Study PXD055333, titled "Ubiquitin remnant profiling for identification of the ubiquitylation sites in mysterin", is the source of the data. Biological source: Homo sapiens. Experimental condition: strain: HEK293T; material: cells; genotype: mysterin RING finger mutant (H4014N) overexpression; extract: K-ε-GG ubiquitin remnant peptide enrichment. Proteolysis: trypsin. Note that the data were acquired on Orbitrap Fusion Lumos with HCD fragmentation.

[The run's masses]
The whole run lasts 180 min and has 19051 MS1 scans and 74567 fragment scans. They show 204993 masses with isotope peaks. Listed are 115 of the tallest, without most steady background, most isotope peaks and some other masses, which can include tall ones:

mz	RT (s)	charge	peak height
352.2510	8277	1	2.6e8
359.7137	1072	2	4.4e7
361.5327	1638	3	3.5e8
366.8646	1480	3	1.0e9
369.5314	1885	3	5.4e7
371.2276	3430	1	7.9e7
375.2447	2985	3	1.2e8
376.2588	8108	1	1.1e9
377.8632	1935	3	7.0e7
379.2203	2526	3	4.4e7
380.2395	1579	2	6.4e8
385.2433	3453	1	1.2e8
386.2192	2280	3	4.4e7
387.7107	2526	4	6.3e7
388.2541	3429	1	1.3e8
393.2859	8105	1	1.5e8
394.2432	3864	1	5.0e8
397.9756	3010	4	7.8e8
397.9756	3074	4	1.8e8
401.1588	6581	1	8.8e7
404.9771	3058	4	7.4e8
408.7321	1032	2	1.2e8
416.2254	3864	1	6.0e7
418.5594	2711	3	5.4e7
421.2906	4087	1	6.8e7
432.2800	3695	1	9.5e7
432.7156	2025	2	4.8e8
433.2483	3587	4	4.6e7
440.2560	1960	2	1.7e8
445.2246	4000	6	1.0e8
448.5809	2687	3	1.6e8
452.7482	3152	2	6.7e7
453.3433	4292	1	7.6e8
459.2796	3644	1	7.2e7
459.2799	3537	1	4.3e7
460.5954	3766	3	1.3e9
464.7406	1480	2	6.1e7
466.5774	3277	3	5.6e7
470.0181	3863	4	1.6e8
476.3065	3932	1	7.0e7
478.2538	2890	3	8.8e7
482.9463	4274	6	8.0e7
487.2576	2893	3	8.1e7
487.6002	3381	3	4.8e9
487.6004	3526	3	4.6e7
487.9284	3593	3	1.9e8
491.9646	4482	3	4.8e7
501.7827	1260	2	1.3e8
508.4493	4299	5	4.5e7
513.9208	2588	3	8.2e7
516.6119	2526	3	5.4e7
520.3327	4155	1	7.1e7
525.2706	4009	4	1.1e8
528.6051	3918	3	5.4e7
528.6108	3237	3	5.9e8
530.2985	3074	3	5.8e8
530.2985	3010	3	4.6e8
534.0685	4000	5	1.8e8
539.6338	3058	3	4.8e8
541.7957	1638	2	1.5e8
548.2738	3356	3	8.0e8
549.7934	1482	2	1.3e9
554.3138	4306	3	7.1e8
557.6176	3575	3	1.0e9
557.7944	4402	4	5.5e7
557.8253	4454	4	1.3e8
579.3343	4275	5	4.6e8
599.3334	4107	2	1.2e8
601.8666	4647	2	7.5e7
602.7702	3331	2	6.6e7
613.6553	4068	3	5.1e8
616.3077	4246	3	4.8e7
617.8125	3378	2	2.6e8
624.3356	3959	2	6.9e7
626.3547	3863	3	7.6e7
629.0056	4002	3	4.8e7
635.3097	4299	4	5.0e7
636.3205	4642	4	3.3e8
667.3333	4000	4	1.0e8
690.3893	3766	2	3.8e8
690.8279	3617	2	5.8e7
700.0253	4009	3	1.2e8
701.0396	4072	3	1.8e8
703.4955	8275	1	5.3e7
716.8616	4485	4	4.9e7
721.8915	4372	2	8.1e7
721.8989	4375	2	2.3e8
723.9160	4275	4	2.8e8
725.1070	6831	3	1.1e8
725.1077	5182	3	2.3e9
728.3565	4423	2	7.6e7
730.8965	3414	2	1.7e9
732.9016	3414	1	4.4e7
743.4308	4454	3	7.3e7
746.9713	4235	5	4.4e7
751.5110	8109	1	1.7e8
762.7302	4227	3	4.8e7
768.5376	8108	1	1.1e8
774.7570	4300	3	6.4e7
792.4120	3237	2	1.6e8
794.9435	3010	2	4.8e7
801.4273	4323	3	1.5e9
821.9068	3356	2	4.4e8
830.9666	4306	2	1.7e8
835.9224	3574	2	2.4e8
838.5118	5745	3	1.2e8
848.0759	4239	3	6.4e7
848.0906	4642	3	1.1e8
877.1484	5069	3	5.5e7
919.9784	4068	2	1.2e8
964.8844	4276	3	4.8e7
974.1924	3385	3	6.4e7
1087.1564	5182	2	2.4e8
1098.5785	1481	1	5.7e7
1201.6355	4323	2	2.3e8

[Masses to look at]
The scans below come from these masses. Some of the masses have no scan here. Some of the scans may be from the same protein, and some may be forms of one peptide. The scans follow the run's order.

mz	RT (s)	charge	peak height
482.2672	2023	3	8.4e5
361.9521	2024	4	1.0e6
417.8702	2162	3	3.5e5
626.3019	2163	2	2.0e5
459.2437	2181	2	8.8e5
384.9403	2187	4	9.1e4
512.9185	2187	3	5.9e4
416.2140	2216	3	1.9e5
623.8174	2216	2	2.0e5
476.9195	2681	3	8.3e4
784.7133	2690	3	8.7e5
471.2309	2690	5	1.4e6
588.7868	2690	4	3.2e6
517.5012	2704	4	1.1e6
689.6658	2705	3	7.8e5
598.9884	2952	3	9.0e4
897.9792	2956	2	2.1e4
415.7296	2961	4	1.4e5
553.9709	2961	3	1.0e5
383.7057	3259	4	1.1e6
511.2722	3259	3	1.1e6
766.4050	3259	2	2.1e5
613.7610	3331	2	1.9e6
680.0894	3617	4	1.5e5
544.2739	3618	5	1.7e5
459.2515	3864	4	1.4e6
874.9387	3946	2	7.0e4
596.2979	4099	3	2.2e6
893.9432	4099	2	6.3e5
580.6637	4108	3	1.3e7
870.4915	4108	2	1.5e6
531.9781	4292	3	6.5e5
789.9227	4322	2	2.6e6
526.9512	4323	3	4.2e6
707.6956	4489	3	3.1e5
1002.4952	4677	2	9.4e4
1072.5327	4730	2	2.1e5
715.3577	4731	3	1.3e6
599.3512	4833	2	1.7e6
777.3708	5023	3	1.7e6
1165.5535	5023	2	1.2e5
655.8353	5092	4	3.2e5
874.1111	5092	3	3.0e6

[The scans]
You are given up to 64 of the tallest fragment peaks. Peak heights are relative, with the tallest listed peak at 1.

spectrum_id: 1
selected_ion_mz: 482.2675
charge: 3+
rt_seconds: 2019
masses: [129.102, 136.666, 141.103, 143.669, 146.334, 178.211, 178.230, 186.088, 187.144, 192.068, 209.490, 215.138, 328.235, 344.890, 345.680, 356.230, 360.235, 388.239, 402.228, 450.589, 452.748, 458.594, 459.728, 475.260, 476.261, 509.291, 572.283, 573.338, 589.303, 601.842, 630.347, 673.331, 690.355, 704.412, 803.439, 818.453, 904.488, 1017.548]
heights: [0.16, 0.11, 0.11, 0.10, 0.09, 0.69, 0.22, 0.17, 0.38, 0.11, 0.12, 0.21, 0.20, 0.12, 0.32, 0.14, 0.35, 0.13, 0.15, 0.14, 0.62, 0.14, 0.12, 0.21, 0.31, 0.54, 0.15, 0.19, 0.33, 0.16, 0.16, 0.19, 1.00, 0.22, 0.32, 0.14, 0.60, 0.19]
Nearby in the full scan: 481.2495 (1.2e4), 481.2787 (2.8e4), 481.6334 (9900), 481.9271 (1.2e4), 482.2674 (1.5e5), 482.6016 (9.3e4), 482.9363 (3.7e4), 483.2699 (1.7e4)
Ranked matches:
  ANK(gg)ITITNDKGR: 0.99
From: Heat shock 70 kDa protein 1A (HSPA1A, P0DMV8) (or a close relative)
Assigned peaks: 186.088 -> b2; 187.144 -> int(IT-CO); 215.138 -> int(IT); 328.235 -> int(K(gg)I-CO); 345.680 -> y6²⁺; 356.230 -> int(K(gg)I); 360.235 -> y3; 402.228 -> y7²⁺; 452.748 -> y8²⁺; 475.260 -> y4; 476.261 -> prec-H2O³⁺; 509.291 -> y9²⁺; 572.283 -> y5-NH3; 589.303 -> y5; 673.331 -> y6-NH3; 690.355 -> y6; 803.439 -> y7; 904.488 -> y8

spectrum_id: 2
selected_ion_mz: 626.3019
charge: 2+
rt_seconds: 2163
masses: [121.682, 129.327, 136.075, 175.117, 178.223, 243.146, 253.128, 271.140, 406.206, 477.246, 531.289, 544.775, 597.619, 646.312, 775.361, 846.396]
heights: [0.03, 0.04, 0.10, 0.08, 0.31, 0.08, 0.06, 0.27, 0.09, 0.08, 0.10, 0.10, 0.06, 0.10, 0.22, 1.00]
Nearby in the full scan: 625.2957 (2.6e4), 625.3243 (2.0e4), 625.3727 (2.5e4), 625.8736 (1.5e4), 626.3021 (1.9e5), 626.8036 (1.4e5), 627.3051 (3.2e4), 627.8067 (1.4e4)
Ranked matches:
  YK(gg)AEDEVQR: 0.99
From: Heat shock 70 kDa protein 1A (HSPA1A, P0DMV8) (or a close relative)
Assigned peaks: 136.075 -> imm(Y); 175.117 -> y1; 406.206 -> b2; 477.246 -> b3; 531.289 -> y4; 544.775 -> y8²⁺; 646.312 -> y5; 775.361 -> y6; 846.396 -> y7

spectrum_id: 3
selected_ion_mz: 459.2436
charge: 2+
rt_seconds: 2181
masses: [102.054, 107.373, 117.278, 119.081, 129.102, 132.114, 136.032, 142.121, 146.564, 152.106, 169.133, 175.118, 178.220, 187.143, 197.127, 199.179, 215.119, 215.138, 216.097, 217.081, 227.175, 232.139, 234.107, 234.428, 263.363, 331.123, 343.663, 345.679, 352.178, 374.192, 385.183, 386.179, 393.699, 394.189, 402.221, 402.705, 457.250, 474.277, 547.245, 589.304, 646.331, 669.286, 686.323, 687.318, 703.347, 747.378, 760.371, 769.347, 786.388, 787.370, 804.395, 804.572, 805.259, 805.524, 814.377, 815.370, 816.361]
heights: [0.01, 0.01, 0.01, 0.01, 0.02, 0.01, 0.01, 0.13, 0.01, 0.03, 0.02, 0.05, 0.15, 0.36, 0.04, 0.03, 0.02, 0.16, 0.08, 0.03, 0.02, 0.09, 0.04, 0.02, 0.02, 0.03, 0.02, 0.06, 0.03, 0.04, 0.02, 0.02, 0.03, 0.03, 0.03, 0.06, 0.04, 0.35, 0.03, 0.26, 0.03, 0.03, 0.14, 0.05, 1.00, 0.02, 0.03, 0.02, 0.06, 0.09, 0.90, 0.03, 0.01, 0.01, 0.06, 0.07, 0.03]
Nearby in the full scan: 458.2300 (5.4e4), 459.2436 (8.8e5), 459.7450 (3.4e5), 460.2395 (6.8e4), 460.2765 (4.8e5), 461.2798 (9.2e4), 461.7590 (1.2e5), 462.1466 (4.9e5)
Ranked matches:
  ITNDK(gg)GR: 0.99
From: Heat shock 70 kDa protein 1A (HSPA1A, P0DMV8) (or a close relative)
Assigned peaks: 175.118 -> y1; 187.143 -> a2; 197.127 -> b2-H2O; 215.138 -> b2; 216.097 -> int(TN); 232.139 -> y2; 331.123 -> int(TND); 343.663 -> y5-NH3²⁺; 352.178 -> y5²⁺; 393.699 -> y6-H2O²⁺; 394.189 -> y6-NH3²⁺; 402.705 -> y6²⁺; 457.250 -> y3-NH3; 474.277 -> y3; 589.304 -> y4; 686.323 -> y5-NH3; 703.347 -> y5; 786.388 -> y6-H2O; 787.370 -> y6-NH3; 804.395 -> y6

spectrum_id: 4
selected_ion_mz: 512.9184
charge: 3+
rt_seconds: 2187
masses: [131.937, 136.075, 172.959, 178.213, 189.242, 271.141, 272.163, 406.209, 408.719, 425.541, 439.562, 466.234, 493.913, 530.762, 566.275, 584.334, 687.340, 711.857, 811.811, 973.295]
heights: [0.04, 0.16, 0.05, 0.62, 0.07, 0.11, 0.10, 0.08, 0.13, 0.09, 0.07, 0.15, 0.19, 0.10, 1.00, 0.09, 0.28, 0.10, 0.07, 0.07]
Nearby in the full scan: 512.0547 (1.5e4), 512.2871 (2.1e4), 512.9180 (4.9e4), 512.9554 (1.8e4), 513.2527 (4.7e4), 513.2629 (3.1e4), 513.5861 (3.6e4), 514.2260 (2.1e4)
Ranked matches:
  YK(gg)AEDEVQRER: 0.99
From: Heat shock 70 kDa protein 1A (HSPA1A, P0DMV8)
Assigned peaks: 136.075 -> imm(Y); 406.209 -> b2; 408.719 -> y6²⁺; 466.234 -> y7²⁺; 530.762 -> y8²⁺; 566.275 -> y9²⁺; 687.340 -> y10²⁺

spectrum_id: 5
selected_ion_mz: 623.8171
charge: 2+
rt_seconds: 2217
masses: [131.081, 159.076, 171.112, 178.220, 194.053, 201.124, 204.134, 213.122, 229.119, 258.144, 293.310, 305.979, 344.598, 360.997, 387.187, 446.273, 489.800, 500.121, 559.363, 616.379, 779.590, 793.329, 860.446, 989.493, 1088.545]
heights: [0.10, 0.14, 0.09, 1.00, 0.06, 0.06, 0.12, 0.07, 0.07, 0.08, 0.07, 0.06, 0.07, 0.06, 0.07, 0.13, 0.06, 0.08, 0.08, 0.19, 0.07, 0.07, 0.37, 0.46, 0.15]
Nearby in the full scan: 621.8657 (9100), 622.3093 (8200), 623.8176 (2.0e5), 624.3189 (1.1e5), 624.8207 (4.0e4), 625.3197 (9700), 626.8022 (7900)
Ranked matches:
  SAVEDEGLK(gg)GK: 0.99
From: Heat shock 70 kDa protein 1A (HSPA1A, P0DMV8)
Assigned peaks: 131.081 -> a2; 159.076 -> b2; 171.112 -> int(AV); 201.124 -> int(VE-CO); 204.134 -> y2; 229.119 -> int(VE); 258.144 -> b3; 387.187 -> b4; 446.273 -> y3; 559.363 -> y4; 616.379 -> y5; 860.446 -> y7; 989.493 -> y8; 1088.545 -> y9

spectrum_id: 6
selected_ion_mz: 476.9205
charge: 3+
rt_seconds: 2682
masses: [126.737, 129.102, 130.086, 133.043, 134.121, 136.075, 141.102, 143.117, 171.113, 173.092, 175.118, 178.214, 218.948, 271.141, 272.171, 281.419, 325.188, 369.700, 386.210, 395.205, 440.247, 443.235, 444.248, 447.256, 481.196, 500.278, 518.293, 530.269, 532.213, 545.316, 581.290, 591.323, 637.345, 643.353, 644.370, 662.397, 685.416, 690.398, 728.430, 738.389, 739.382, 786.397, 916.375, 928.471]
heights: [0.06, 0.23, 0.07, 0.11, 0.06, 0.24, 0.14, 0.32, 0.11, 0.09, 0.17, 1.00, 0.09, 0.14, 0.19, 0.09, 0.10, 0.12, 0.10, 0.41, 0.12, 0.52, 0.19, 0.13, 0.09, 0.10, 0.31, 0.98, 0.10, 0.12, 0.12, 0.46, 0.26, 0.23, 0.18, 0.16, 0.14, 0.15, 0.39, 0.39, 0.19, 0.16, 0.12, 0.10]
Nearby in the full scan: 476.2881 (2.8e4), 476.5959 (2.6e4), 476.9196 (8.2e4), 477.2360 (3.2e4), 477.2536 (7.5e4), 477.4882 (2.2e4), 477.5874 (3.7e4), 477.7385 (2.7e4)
Ranked matches:
  AEK(gg)LTELSGNPR: 0.95
From: General transcription factor IIH subunit 2-like protein (GTF2H2C, Q6P1K8) (or a close relative)
Assigned peaks: 173.092 -> a2; 175.118 -> y1; 272.171 -> y2; 386.210 -> y3; 443.235 -> y4; 530.269 -> y5; 643.353 -> y6; 786.397 -> b6

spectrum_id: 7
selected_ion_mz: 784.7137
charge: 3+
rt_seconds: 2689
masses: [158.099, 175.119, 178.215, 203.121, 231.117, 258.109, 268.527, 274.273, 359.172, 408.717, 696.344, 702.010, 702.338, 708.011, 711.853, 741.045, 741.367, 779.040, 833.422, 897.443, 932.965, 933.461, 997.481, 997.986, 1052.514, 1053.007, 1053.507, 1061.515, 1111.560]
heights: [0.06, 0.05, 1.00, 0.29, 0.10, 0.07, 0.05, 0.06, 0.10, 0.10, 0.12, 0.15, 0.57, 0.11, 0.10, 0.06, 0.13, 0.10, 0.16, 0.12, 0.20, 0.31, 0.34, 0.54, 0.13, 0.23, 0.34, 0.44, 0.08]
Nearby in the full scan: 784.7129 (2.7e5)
Ranked matches:
  MVQEAEK(gg)YKAEDEVQRER: 0.85
  MVQEAEKYK(gg)AEDEVQRER: 0.05
Positional isomers that this scan does not fully resolve.
From: Heat shock 70 kDa protein 1A (HSPA1A, P0DMV8)
Assigned peaks (best match): 175.119 -> y1; 203.121 -> a2; 231.117 -> b2; 258.109 -> int(QE); 359.172 -> b3; 408.717 -> y6²⁺; 702.338 -> b11-H2O²⁺; 708.011 -> y16³⁺; 711.853 -> y11²⁺; 779.040 -> prec-NH3³⁺; 897.443 -> y13²⁺; 932.965 -> y14²⁺; 933.461 -> y14²⁺ iso1; 997.481 -> y15²⁺; 997.986 -> y15²⁺ iso1; 1052.514 -> y16-H2O²⁺; 1053.007 -> y16-NH3²⁺; 1053.507 -> y16-NH3²⁺ iso1; 1061.515 -> y16²⁺

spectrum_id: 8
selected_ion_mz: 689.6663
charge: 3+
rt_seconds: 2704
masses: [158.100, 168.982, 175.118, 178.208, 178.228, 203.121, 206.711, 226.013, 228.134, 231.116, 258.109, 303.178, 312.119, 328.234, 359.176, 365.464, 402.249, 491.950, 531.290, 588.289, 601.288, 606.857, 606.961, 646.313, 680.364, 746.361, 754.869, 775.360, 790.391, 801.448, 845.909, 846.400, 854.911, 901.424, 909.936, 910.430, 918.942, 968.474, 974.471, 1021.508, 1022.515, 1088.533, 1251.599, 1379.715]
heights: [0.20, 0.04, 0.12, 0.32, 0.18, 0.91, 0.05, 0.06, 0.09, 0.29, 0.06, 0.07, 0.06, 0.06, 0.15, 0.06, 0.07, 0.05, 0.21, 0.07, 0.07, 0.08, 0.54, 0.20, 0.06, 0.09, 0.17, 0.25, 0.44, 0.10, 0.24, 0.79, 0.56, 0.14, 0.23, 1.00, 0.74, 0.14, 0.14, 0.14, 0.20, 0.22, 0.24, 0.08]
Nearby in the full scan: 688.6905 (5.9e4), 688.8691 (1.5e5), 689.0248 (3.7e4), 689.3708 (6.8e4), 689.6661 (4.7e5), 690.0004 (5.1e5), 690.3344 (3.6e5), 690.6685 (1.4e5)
Relative to scan 7, this peptide measures about 285.14 Da lighter. Recurring here: scan 7's b2, b3 and y1. Shifted by that mass, divided by the ion's charge: that scan's y13²⁺ to 754.869 (y11²⁺ here), y14²⁺ to 790.391 (y12²⁺ here), y15²⁺ to 854.911 (y13²⁺ here), y16²⁺ to 918.942 (y14²⁺ here).
Ranked matches:
  MVQEAEKYK(gg)AEDEVQR: 0.99
From: Heat shock 70 kDa protein 1A (HSPA1A, P0DMV8)
Assigned peaks: 175.118 -> y1; 203.121 -> a2; 228.134 -> int(VQ); 231.116 -> b2; 258.109 -> int(QE); 303.178 -> y2; 359.176 -> b3; 402.249 -> y3; 531.290 -> y4; 646.313 -> y5; 746.361 -> y11-NH3²⁺; 754.869 -> y11²⁺; 775.360 -> y6; 790.391 -> y12²⁺; 845.909 -> y13-H2O²⁺; 846.400 -> y7; 854.911 -> y13²⁺; 909.936 -> y14-H2O²⁺; 910.430 -> y14-NH3²⁺; 918.942 -> y14²⁺; 968.474 -> y15²⁺; 1088.533 -> y8; 1251.599 -> y9

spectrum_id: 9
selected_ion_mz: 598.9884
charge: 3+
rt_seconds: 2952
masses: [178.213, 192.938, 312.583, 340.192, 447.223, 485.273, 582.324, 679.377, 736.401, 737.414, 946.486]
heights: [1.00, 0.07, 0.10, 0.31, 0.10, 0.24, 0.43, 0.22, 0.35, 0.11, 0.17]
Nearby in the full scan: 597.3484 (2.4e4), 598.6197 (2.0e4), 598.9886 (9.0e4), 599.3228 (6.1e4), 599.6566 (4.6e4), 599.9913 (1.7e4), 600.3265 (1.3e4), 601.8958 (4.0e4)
Ranked matches:
  AATK(gg)QAGGFLGPPPPSGK: 0.90
From: Calcium load-activated calcium channel (TMCO1, Q9UM00)
Assigned peaks: 340.192 -> y7²⁺; 485.273 -> y5; 582.324 -> y6; 679.377 -> y7; 736.401 -> y8; 946.486 -> b9

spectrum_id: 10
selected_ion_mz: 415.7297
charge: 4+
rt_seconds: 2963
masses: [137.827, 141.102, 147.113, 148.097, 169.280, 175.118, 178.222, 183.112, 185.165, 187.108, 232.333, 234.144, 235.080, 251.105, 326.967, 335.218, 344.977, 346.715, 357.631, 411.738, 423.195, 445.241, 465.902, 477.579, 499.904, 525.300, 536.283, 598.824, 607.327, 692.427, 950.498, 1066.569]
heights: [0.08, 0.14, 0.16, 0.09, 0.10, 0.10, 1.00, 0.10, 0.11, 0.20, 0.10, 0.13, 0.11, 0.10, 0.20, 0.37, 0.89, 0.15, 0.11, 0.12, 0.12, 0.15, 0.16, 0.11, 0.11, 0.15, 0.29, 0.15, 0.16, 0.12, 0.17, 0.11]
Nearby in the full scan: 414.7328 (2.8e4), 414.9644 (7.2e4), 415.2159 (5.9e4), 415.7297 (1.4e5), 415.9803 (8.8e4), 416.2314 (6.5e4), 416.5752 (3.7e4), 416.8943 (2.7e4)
Ranked matches:
  LVNHFVEEFK(gg)RK: 0.95
From: Heat shock 70 kDa protein 1A (HSPA1A, P0DMV8)
Assigned peaks: 147.113 -> y1; 185.165 -> a2; 346.715 -> y4²⁺; 445.241 -> y9³⁺; 525.300 -> y7²⁺; 598.824 -> y8²⁺; 692.427 -> y4; 950.498 -> y6

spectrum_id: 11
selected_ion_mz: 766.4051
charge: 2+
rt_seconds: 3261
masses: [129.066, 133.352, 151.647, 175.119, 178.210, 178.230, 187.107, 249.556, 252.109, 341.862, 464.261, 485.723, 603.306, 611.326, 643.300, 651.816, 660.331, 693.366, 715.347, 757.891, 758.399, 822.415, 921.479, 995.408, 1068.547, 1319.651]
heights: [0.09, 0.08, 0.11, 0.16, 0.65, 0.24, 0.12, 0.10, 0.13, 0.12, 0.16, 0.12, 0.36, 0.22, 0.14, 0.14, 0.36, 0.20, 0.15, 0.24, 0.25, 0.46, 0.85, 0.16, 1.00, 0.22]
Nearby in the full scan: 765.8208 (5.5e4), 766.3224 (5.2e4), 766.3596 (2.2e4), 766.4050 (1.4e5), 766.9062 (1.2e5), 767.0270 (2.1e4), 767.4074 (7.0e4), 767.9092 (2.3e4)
Ranked matches:
  LVNHFVEEFK(gg)R: 0.99
From: Heat shock 70 kDa protein 1A (HSPA1A, P0DMV8)
Assigned peaks: 175.119 -> y1; 252.109 -> int(NH); 464.261 -> b4; 603.306 -> y8²⁺; 611.326 -> b5; 651.816 -> y9-NH3²⁺; 660.331 -> y9²⁺; 693.366 -> y4; 757.891 -> prec-NH3²⁺; 758.399 -> prec-NH3²⁺ iso1; 822.415 -> y5; 921.479 -> y6; 1068.547 -> y7; 1319.651 -> y9

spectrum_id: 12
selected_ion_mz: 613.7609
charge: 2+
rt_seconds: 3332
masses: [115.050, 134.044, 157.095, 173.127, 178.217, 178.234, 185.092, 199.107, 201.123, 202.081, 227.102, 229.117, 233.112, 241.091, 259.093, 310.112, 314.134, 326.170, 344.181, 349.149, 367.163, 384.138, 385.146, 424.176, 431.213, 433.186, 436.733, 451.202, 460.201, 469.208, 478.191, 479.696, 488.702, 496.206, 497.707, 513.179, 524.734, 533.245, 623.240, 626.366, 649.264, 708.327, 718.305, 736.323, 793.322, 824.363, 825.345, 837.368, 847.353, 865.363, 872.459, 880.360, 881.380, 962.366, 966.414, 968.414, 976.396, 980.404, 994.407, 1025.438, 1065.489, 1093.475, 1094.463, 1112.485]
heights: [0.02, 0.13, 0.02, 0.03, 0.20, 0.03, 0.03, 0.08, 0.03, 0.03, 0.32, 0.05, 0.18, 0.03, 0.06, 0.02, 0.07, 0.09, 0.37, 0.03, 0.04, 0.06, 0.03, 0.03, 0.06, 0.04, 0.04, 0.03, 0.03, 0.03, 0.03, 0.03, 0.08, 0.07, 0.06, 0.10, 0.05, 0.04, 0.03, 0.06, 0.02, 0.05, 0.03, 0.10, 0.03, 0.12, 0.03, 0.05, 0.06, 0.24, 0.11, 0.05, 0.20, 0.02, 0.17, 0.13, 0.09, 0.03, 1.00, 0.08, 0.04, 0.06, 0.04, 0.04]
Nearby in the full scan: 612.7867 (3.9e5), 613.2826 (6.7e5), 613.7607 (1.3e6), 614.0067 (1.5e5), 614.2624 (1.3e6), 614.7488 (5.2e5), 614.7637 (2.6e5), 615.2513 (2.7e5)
Ranked matches:
  GGSGSGPTIEEVD with a sodium ion in place of a proton (+21.982 Da) (unlocalised): 0.90
From: Heat shock 70 kDa protein 1A (HSPA1A, P0DMV8)
Assigned peaks: 115.050 -> b2; 134.044 -> y1; 199.107 -> int(PT); 202.081 -> b3; 233.112 -> y2; 241.091 -> b4-H2O; 326.170 -> int(TIE-H2O); 344.181 -> int(TIE); 384.138 -> y3; 385.146 -> b6-H2O; 513.179 -> y4; 824.363 -> y7; 881.380 -> y8; 966.414 -> a11; 968.414 -> y9; 976.396 -> b11-H2O; 994.407 -> b11; 1025.438 -> y10; 1093.475 -> b12; 1094.463 -> y11-H2O

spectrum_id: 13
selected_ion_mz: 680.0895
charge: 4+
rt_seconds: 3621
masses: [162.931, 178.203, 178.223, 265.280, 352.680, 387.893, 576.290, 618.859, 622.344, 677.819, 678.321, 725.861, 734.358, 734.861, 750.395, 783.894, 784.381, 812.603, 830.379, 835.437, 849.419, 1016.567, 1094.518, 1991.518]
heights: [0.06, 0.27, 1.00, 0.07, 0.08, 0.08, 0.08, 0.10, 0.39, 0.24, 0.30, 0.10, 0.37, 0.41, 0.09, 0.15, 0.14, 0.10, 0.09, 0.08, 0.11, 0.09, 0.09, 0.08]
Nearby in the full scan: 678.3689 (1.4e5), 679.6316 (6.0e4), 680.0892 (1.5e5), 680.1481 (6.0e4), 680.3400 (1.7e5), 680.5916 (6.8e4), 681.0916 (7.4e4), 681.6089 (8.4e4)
Ranked matches:
  QHLQQSIANMVLSC(cam)DK(gg)QPHNVR: 0.90
From: SUMO-interacting motif-containing protein 1 (SIMC1, Q8NDZ2)
Assigned peaks: 352.680 -> b6-H2O²⁺; 576.290 -> b10²⁺; 622.344 -> y5; 677.819 -> y10²⁺; 678.321 -> y10²⁺ iso1; 725.861 -> y11-NH3²⁺; 734.358 -> y11²⁺; 734.861 -> y11²⁺ iso1; 750.395 -> y6; 783.894 -> y12²⁺; 835.437 -> b7; 849.419 -> y13²⁺

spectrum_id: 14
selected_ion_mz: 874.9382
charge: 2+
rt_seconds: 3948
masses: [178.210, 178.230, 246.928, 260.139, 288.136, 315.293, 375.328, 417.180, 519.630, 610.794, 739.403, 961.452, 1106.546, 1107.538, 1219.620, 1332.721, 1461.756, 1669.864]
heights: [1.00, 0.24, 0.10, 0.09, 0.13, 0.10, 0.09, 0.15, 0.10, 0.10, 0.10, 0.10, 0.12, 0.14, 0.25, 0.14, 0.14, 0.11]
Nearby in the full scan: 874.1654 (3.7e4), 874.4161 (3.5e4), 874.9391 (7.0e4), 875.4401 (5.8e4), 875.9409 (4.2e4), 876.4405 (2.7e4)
Ranked matches:
  TWEILK(gg)EDESGSLK: 0.80
  TWEILKEDESGSLK(gg): 0.10
Positional isomers that this scan does not fully resolve.
From: General transcription factor IIH subunit 2-like protein (GTF2H2C, Q6P1K8) (or a close relative)
Assigned peaks (best match): 260.139 -> a2; 288.136 -> b2; 417.180 -> b3; 1106.546 -> y9; 1219.620 -> y10; 1332.721 -> y11; 1461.756 -> y12

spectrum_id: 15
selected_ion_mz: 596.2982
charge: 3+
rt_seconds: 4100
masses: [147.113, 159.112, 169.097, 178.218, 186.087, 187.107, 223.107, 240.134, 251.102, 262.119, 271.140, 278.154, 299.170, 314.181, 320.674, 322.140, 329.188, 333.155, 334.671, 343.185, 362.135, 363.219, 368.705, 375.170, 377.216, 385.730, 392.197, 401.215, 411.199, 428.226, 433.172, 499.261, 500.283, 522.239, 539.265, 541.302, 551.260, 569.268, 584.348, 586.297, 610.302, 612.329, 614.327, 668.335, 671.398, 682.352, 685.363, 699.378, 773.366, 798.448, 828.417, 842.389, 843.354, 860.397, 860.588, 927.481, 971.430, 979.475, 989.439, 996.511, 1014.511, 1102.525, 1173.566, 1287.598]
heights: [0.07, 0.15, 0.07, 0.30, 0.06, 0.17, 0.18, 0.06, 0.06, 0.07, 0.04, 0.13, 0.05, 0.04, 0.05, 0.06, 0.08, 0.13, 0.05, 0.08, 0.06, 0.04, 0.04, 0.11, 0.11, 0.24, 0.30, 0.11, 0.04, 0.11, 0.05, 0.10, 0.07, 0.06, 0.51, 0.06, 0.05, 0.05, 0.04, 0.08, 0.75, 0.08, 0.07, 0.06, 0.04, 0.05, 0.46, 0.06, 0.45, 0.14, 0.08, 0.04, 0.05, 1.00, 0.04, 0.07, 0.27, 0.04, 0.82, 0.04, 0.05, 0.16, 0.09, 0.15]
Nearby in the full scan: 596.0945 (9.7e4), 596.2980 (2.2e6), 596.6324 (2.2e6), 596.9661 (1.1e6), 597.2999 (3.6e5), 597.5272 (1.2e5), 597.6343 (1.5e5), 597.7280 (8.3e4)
Ranked matches:
  VSAK(gg)NALESYAFNMK: 0.99
From: Heat shock 70 kDa protein 1A (HSPA1A, P0DMV8)
Assigned peaks: 147.113 -> y1; 159.112 -> a2; 169.097 -> b2-H2O; 186.087 -> int(NA); 187.107 -> b2; 223.107 -> int(SY-CO); 240.134 -> b3-H2O; 251.102 -> int(SY); 262.119 -> int(FN); 278.154 -> y2; 299.170 -> int(NAL); 314.181 -> int(AK(gg)); 322.140 -> int(SYA); 333.155 -> int(AFN); 334.671 -> b6-NH3²⁺; 343.185 -> b6²⁺; 375.170 -> y3-NH3; 392.197 -> y3; 401.215 -> int(SAK(gg)); 428.226 -> int(AK(gg)N); 499.261 -> int(AK(gg)NA); 500.283 -> b4; 522.239 -> y4-NH3; 539.265 -> y4; 610.302 -> y5; 614.327 -> b5; 668.335 -> b6-NH3; 685.363 -> b6; 773.366 -> y6; 798.448 -> b7; 842.389 -> y7-H2O; 860.397 -> y7; 971.430 -> y8-H2O; 989.439 -> y8; 996.511 -> b9-H2O; 1102.525 -> y9; 1173.566 -> y10; 1287.598 -> y11

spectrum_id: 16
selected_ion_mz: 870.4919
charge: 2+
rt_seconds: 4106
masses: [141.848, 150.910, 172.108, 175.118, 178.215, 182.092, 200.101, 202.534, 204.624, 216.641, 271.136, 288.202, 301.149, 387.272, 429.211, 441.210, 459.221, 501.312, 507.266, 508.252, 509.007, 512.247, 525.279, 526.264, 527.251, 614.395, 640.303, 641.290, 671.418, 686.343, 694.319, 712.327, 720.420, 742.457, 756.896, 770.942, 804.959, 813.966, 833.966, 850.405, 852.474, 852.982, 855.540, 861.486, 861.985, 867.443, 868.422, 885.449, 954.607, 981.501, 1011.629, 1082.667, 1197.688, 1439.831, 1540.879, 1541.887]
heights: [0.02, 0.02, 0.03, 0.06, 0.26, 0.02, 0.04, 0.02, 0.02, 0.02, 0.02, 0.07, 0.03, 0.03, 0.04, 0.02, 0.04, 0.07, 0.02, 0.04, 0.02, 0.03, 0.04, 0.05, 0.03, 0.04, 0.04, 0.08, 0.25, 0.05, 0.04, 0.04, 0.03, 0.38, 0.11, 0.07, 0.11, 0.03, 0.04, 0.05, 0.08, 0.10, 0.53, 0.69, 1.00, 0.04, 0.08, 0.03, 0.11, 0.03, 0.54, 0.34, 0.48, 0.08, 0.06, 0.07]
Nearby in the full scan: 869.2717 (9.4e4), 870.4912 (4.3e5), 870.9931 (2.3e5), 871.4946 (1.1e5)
Ranked matches:
  QATK(gg)DAGVIAGLNVLR: 0.99
From: Heat shock 70 kDa protein 1A (HSPA1A, P0DMV8) (or a close relative)
Assigned peaks: 172.108 -> a2; 175.118 -> y1; 182.092 -> b2-H2O; 200.101 -> b2; 288.202 -> y2; 301.149 -> b3; 387.272 -> y3; 429.211 -> int(K(gg)DA); 441.210 -> int(TK(gg)D-H2O); 459.221 -> int(TK(gg)D); 501.312 -> y4; 525.279 -> b4-H2O; 526.264 -> b4-NH3; 614.395 -> y5; 640.303 -> b5-H2O; 641.290 -> b5-NH3; 671.418 -> y6; 712.327 -> b6-NH3; 720.420 -> y13²⁺; 742.457 -> y7; 770.942 -> y14²⁺; 855.540 -> y8; 861.486 -> prec-H2O²⁺; 861.985 -> prec-NH3²⁺; 868.422 -> b8-NH3; 885.449 -> b8; 954.607 -> y9; 981.501 -> b9-NH3; 1011.629 -> y10; 1082.667 -> y11; 1197.688 -> y12; 1439.831 -> y13; 1540.879 -> y14; 1541.887 -> y14 iso1

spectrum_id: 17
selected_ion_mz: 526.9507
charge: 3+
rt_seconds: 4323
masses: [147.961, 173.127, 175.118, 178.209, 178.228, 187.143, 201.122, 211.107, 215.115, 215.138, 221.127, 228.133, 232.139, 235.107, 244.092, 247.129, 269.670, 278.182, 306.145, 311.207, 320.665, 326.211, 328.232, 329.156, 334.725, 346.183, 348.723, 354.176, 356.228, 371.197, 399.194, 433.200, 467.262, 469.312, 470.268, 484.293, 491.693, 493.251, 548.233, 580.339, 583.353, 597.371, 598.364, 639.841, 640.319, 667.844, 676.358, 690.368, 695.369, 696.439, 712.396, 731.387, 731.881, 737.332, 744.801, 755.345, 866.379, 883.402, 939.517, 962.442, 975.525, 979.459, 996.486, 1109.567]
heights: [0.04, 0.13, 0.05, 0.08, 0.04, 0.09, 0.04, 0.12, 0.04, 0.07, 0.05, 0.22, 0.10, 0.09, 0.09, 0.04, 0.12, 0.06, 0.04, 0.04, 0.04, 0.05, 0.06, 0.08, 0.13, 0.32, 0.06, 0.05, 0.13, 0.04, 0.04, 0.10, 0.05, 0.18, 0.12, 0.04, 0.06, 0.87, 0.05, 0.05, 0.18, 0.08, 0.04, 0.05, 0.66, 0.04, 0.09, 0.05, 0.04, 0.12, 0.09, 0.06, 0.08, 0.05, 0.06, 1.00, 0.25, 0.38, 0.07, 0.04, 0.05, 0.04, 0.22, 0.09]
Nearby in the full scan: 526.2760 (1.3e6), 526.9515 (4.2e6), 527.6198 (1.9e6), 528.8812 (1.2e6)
Ranked matches:
  VQK(gg)LLQDFFNGR: 0.99
From: Heat shock 70 kDa protein 1A (HSPA1A, P0DMV8)
Assigned peaks: 175.118 -> y1; 211.107 -> b2-NH3; 215.115 -> y2-NH3; 228.133 -> b2; 232.139 -> y2; 244.092 -> int(QD); 247.129 -> y4²⁺; 320.665 -> y5²⁺; 328.232 -> int(K(gg)L-CO); 329.156 -> y3-NH3; 346.183 -> y3; 348.723 -> b5²⁺; 356.228 -> int(K(gg)L); 433.200 -> y7-H2O²⁺; 469.312 -> int(K(gg)LL); 470.268 -> b3; 493.251 -> y4; 583.353 -> b4; 597.371 -> int(QK(gg)LL); 640.319 -> y5; 667.844 -> y10-NH3²⁺; 676.358 -> y10²⁺; 696.439 -> b5; 731.387 -> y11-H2O²⁺; 731.881 -> y11-NH3²⁺; 737.332 -> y6-H2O; 755.345 -> y6; 866.379 -> y7-NH3; 883.402 -> y7; 939.517 -> b7; 979.459 -> y8-NH3; 996.486 -> y8; 1109.567 -> y9

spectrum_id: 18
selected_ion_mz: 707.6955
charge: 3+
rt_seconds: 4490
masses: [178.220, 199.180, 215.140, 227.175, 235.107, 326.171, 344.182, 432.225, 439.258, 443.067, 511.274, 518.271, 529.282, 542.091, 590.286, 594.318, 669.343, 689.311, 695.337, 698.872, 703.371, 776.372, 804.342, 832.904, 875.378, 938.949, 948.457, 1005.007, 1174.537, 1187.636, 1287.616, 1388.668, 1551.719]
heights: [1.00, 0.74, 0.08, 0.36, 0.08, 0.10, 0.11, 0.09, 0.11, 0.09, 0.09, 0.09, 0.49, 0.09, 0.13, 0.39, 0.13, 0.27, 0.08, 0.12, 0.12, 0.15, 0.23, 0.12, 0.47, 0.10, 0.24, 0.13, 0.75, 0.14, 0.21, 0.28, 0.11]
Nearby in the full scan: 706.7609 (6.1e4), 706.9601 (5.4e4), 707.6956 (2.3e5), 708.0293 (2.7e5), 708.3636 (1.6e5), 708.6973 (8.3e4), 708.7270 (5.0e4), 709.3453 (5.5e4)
Ranked matches:
  ILETLYTLGK(gg)ADC(cam)PPGMK: 0.99
From: FHF complex subunit HOOK interacting protein 2A (FHIP2A, Q5W0V3)
Assigned peaks: 199.180 -> a2; 215.140 -> int(TL); 227.175 -> b2; 326.171 -> int(LET-H2O); 344.182 -> int(LET); 432.225 -> y4; 439.258 -> b4-H2O; 529.282 -> y5; 689.311 -> y6; 776.372 -> y13²⁺; 804.342 -> y7; 832.904 -> y14²⁺; 875.378 -> y8; 938.949 -> y16-H2O²⁺; 1174.537 -> y10; 1287.616 -> y11; 1388.668 -> y12; 1551.719 -> y13

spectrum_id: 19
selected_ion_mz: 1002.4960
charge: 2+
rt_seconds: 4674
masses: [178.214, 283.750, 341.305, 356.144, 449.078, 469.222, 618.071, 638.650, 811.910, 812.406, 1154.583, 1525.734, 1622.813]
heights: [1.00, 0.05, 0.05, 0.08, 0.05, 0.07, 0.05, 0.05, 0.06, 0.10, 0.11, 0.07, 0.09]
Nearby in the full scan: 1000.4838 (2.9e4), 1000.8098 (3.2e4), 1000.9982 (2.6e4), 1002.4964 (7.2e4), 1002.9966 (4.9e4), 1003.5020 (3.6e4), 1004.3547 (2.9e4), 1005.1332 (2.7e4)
Ranked matches:
  AFYPEEISSM(ox)VLTK(gg)MK: 0.30
  AFYPEEISSMVLTK(gg)M(ox)K: 0.25
Positional isomers that this scan does not fully resolve.
From: Heat shock 70 kDa protein 1A (HSPA1A, P0DMV8), if the peptide is right
Assigned peaks (best match): 811.910 -> y13²⁺; 812.406 -> y13²⁺ iso1; 1154.583 -> y9; 1525.734 -> y12; 1622.813 -> y13

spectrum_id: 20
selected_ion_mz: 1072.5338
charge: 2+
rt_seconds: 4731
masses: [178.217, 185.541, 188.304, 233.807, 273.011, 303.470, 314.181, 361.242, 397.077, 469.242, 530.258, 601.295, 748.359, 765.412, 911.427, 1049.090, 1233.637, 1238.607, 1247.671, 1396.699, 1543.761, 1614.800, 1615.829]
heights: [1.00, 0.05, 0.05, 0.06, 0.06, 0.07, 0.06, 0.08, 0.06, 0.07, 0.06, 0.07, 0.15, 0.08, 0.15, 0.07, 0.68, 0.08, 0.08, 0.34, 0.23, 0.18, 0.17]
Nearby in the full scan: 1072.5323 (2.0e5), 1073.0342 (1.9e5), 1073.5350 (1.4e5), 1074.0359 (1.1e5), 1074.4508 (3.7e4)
Ranked matches:
  GETK(gg)AFYPEEISSMVLTK: 0.90
From: Heat shock 70 kDa protein 1A (HSPA1A, P0DMV8)
Assigned peaks: 314.181 -> int(K(gg)A); 361.242 -> y3; 530.258 -> b4; 601.295 -> b5; 748.359 -> b6; 765.412 -> y7; 911.427 -> b7; 1233.637 -> y11; 1396.699 -> y12; 1543.761 -> y13; 1614.800 -> y14

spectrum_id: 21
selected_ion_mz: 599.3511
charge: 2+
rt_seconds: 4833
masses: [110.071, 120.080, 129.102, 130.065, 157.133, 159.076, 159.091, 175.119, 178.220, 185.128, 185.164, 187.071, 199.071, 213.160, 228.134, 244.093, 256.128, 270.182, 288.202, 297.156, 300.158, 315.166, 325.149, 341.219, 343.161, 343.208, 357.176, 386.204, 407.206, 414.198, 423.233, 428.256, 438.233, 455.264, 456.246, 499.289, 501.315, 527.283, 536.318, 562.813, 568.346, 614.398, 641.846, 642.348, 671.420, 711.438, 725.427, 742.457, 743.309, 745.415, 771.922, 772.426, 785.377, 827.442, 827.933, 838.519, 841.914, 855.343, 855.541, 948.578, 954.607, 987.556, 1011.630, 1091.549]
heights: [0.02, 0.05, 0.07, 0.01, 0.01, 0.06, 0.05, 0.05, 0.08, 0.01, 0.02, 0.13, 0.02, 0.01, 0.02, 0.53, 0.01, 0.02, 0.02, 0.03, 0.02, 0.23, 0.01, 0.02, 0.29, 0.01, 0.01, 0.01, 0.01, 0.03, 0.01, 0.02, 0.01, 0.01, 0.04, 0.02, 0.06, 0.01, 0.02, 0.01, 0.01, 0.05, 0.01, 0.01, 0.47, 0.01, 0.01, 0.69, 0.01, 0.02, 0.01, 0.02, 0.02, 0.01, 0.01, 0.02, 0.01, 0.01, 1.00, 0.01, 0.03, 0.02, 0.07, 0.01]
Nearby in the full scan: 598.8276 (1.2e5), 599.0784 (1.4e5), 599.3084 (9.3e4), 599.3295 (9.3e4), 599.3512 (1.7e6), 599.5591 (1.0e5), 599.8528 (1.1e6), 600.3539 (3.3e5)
Compared with scan 16, the neutral mass is about 542.28 Da lighter. Shared peaks include that scan's y2, y4, y5, y6, y7, y8, y9 and y10. Shifted by that mass: scan 16's b8 to 343.161 (b4 here).
Ranked matches:
  DAGVIAGLNVLR: 0.99
From: Heat shock 70 kDa protein 1A (HSPA1A, P0DMV8) (or a close relative)
Assigned peaks: 157.133 -> int(IA-CO); 159.076 -> a2; 175.119 -> y1; 185.128 -> int(IA); 185.164 -> int(VI-CO); 187.071 -> b2; 213.160 -> int(VI); 228.134 -> int(LN); 244.093 -> b3; 270.182 -> int(GVI); 288.202 -> y2; 315.166 -> a4; 325.149 -> b4-H2O; 341.219 -> int(AGVI); 343.161 -> b4; 438.233 -> b5-H2O; 456.246 -> b5; 499.289 -> a6; 501.315 -> y4; 527.283 -> b6; 614.398 -> y5; 671.420 -> y6; 725.427 -> y7-NH3; 742.457 -> y7; 838.519 -> y8-NH3; 855.541 -> y8; 954.607 -> y9; 1011.630 -> y10

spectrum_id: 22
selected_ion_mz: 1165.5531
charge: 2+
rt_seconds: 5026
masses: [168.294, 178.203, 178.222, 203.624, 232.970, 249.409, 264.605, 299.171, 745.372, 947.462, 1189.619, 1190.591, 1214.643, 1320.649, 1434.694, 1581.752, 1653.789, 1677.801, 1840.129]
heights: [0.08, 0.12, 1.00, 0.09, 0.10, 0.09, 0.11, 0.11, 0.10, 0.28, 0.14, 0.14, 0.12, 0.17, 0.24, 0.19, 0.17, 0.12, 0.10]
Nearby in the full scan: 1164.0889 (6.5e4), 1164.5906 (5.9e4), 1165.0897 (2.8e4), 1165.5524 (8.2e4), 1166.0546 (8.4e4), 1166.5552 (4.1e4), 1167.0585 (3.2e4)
Ranked matches:
  NALESYAFNMK(gg)SAVEDEGLK: 0.90
From: Heat shock 70 kDa protein 1A (HSPA1A, P0DMV8)
Assigned peaks: 299.171 -> b3; 947.462 -> y9; 1189.619 -> y10; 1320.649 -> y11; 1434.694 -> y12; 1581.752 -> y13

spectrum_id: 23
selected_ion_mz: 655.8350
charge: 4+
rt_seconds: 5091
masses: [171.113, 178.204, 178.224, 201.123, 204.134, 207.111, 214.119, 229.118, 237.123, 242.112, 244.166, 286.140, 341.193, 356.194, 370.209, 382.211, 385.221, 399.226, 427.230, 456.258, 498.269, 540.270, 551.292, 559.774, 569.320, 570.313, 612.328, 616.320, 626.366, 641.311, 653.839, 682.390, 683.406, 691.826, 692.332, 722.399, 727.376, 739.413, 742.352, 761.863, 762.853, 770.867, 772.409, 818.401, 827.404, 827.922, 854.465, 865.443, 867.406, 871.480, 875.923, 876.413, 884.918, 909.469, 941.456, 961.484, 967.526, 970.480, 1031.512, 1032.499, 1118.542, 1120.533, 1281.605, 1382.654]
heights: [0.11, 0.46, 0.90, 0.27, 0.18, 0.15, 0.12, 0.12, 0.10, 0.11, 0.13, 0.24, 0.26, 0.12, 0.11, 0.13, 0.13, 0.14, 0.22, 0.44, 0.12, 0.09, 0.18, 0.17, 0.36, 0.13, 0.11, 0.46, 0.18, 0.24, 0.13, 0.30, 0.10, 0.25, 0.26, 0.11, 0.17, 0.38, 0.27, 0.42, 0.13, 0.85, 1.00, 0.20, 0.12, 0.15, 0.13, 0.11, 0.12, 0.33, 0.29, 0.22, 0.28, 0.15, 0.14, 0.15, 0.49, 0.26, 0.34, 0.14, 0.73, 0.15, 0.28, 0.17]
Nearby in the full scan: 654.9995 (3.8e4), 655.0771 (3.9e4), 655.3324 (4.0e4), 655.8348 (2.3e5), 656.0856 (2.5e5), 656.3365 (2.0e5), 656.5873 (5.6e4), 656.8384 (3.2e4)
Ranked matches:
  (ac)-AK(gg)AAAIGIDLGTTYSC(cam)VGVFQHGK: 0.99
From: Heat shock 70 kDa protein 1A (HSPA1A, P0DMV8)
Assigned peaks: 171.113 -> int(IG); 201.123 -> int(ID-CO); 204.134 -> y2; 214.119 -> b3²⁺; 229.118 -> int(ID); 286.140 -> int(GID); 341.193 -> y3; 356.194 -> b2; 370.209 -> b7²⁺; 385.221 -> int(K(gg)AA); 399.226 -> int(IGID); 427.230 -> b3; 456.258 -> int(K(gg)AAA); 498.269 -> b4; 551.292 -> b5-H2O; 559.774 -> y10²⁺; 569.320 -> b11²⁺; 616.320 -> y5; 641.311 -> y11²⁺; 682.390 -> b6; 691.826 -> y12²⁺; 692.332 -> y12²⁺ iso1; 739.413 -> b7; 742.352 -> y13²⁺; 761.863 -> y14-H2O²⁺; 770.867 -> y14²⁺; 772.409 -> y7; 818.401 -> y15-H2O²⁺; 827.404 -> y15²⁺; 871.480 -> y8; 875.923 -> y16-H2O²⁺; 876.413 -> y16-NH3²⁺; 884.918 -> y16²⁺; 941.456 -> y17²⁺; 967.526 -> b9; 1031.512 -> y9; 1118.542 -> y10; 1281.605 -> y11; 1382.654 -> y12

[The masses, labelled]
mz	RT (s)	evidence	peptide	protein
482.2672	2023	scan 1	ANK(gg)ITITNDKGR	HSPA1A (or a close relative)
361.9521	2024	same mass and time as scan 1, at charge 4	ANK(gg)ITITNDKGR	HSPA1A (or a close relative)
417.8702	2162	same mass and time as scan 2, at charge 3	YK(gg)AEDEVQR	HSPA1A (or a close relative)
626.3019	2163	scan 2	YK(gg)AEDEVQR	HSPA1A (or a close relative)
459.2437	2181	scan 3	ITNDK(gg)GR	HSPA1A (or a close relative)
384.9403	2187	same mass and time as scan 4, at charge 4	YK(gg)AEDEVQRER	HSPA1A
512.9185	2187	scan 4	YK(gg)AEDEVQRER	HSPA1A
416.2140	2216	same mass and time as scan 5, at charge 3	SAVEDEGLK(gg)GK	HSPA1A
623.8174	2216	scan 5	SAVEDEGLK(gg)GK	HSPA1A
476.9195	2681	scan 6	AEK(gg)LTELSGNPR	GTF2H2C (or a close relative)
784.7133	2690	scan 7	MVQEAEK(gg)YKAEDEVQRER (site uncertain)	HSPA1A
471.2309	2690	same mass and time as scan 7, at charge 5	MVQEAEK(gg)YKAEDEVQRER (site uncertain)	HSPA1A
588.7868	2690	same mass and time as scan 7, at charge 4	MVQEAEK(gg)YKAEDEVQRER (site uncertain)	HSPA1A
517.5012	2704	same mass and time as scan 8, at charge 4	MVQEAEKYK(gg)AEDEVQR	HSPA1A
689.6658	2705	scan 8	MVQEAEKYK(gg)AEDEVQR	HSPA1A
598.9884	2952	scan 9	AATK(gg)QAGGFLGPPPPSGK	TMCO1
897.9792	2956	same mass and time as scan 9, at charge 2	AATK(gg)QAGGFLGPPPPSGK	TMCO1
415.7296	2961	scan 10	LVNHFVEEFK(gg)RK	HSPA1A
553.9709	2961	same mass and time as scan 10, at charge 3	LVNHFVEEFK(gg)RK	HSPA1A
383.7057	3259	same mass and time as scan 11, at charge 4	LVNHFVEEFK(gg)R	HSPA1A
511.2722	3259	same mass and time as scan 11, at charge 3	LVNHFVEEFK(gg)R	HSPA1A
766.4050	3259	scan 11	LVNHFVEEFK(gg)R	HSPA1A
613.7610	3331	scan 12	GGSGSGPTIEEVD, carrying a sodium ion in place of a proton (+21.982 Da) at an undetermined site	HSPA1A
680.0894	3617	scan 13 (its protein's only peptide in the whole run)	QHLQQSIANMVLSC(cam)DK(gg)QPHNVR	SIMC1 (rests on one peptide)
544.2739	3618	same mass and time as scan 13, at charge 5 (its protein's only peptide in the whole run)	QHLQQSIANMVLSC(cam)DK(gg)QPHNVR	SIMC1 (rests on one peptide)
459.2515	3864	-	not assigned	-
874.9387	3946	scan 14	TWEILK(gg)EDESGSLK (site uncertain)	GTF2H2C (or a close relative)
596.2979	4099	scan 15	VSAK(gg)NALESYAFNMK	HSPA1A
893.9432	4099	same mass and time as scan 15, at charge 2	VSAK(gg)NALESYAFNMK	HSPA1A
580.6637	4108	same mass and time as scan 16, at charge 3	QATK(gg)DAGVIAGLNVLR	HSPA1A (or a close relative)
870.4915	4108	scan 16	QATK(gg)DAGVIAGLNVLR	HSPA1A (or a close relative)
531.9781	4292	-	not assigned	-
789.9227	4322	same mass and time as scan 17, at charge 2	VQK(gg)LLQDFFNGR	HSPA1A
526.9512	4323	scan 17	VQK(gg)LLQDFFNGR	HSPA1A
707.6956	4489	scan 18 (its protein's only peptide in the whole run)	ILETLYTLGK(gg)ADC(cam)PPGMK	FHIP2A (rests on one peptide)
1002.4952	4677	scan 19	AFYPEEISSM(ox)VLTK(gg)MK (only a guess)	HSPA1A, if the peptide is right
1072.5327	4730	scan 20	GETK(gg)AFYPEEISSMVLTK	HSPA1A
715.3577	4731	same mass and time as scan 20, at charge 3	GETK(gg)AFYPEEISSMVLTK	HSPA1A
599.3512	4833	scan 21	DAGVIAGLNVLR	HSPA1A (or a close relative)
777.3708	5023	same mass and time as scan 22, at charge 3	NALESYAFNMK(gg)SAVEDEGLK	HSPA1A
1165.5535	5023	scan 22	NALESYAFNMK(gg)SAVEDEGLK	HSPA1A
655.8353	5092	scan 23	(ac)-AK(gg)AAAIGIDLGTTYSC(cam)VGVFQHGK	HSPA1A
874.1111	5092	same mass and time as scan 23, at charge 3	(ac)-AK(gg)AAAIGIDLGTTYSC(cam)VGVFQHGK	HSPA1A

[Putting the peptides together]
- Scans 1, 2, 3, 4, 5, 7, 8, 10, 11, 12, 15, 16, 17, 20, 21, 22 and 23: 17 peptides of Heat shock 70 kDa protein 1A (HSPA1A, P0DMV8). These scans cover residues 2-25, 109-126, 156-171, 237-248, 346-357, 498-509, 518-561 and 629-641 of its 641 residues. 5 of the peptides could also come from a close relative. Scan 19 may belong here too.
- Scans 6 and 14: 2 peptides of General transcription factor IIH subunit 2-like protein (GTF2H2C, Q6P1K8). These scans cover residues 18-31 and 114-125 of its 395 residues. Each could also come from a close relative.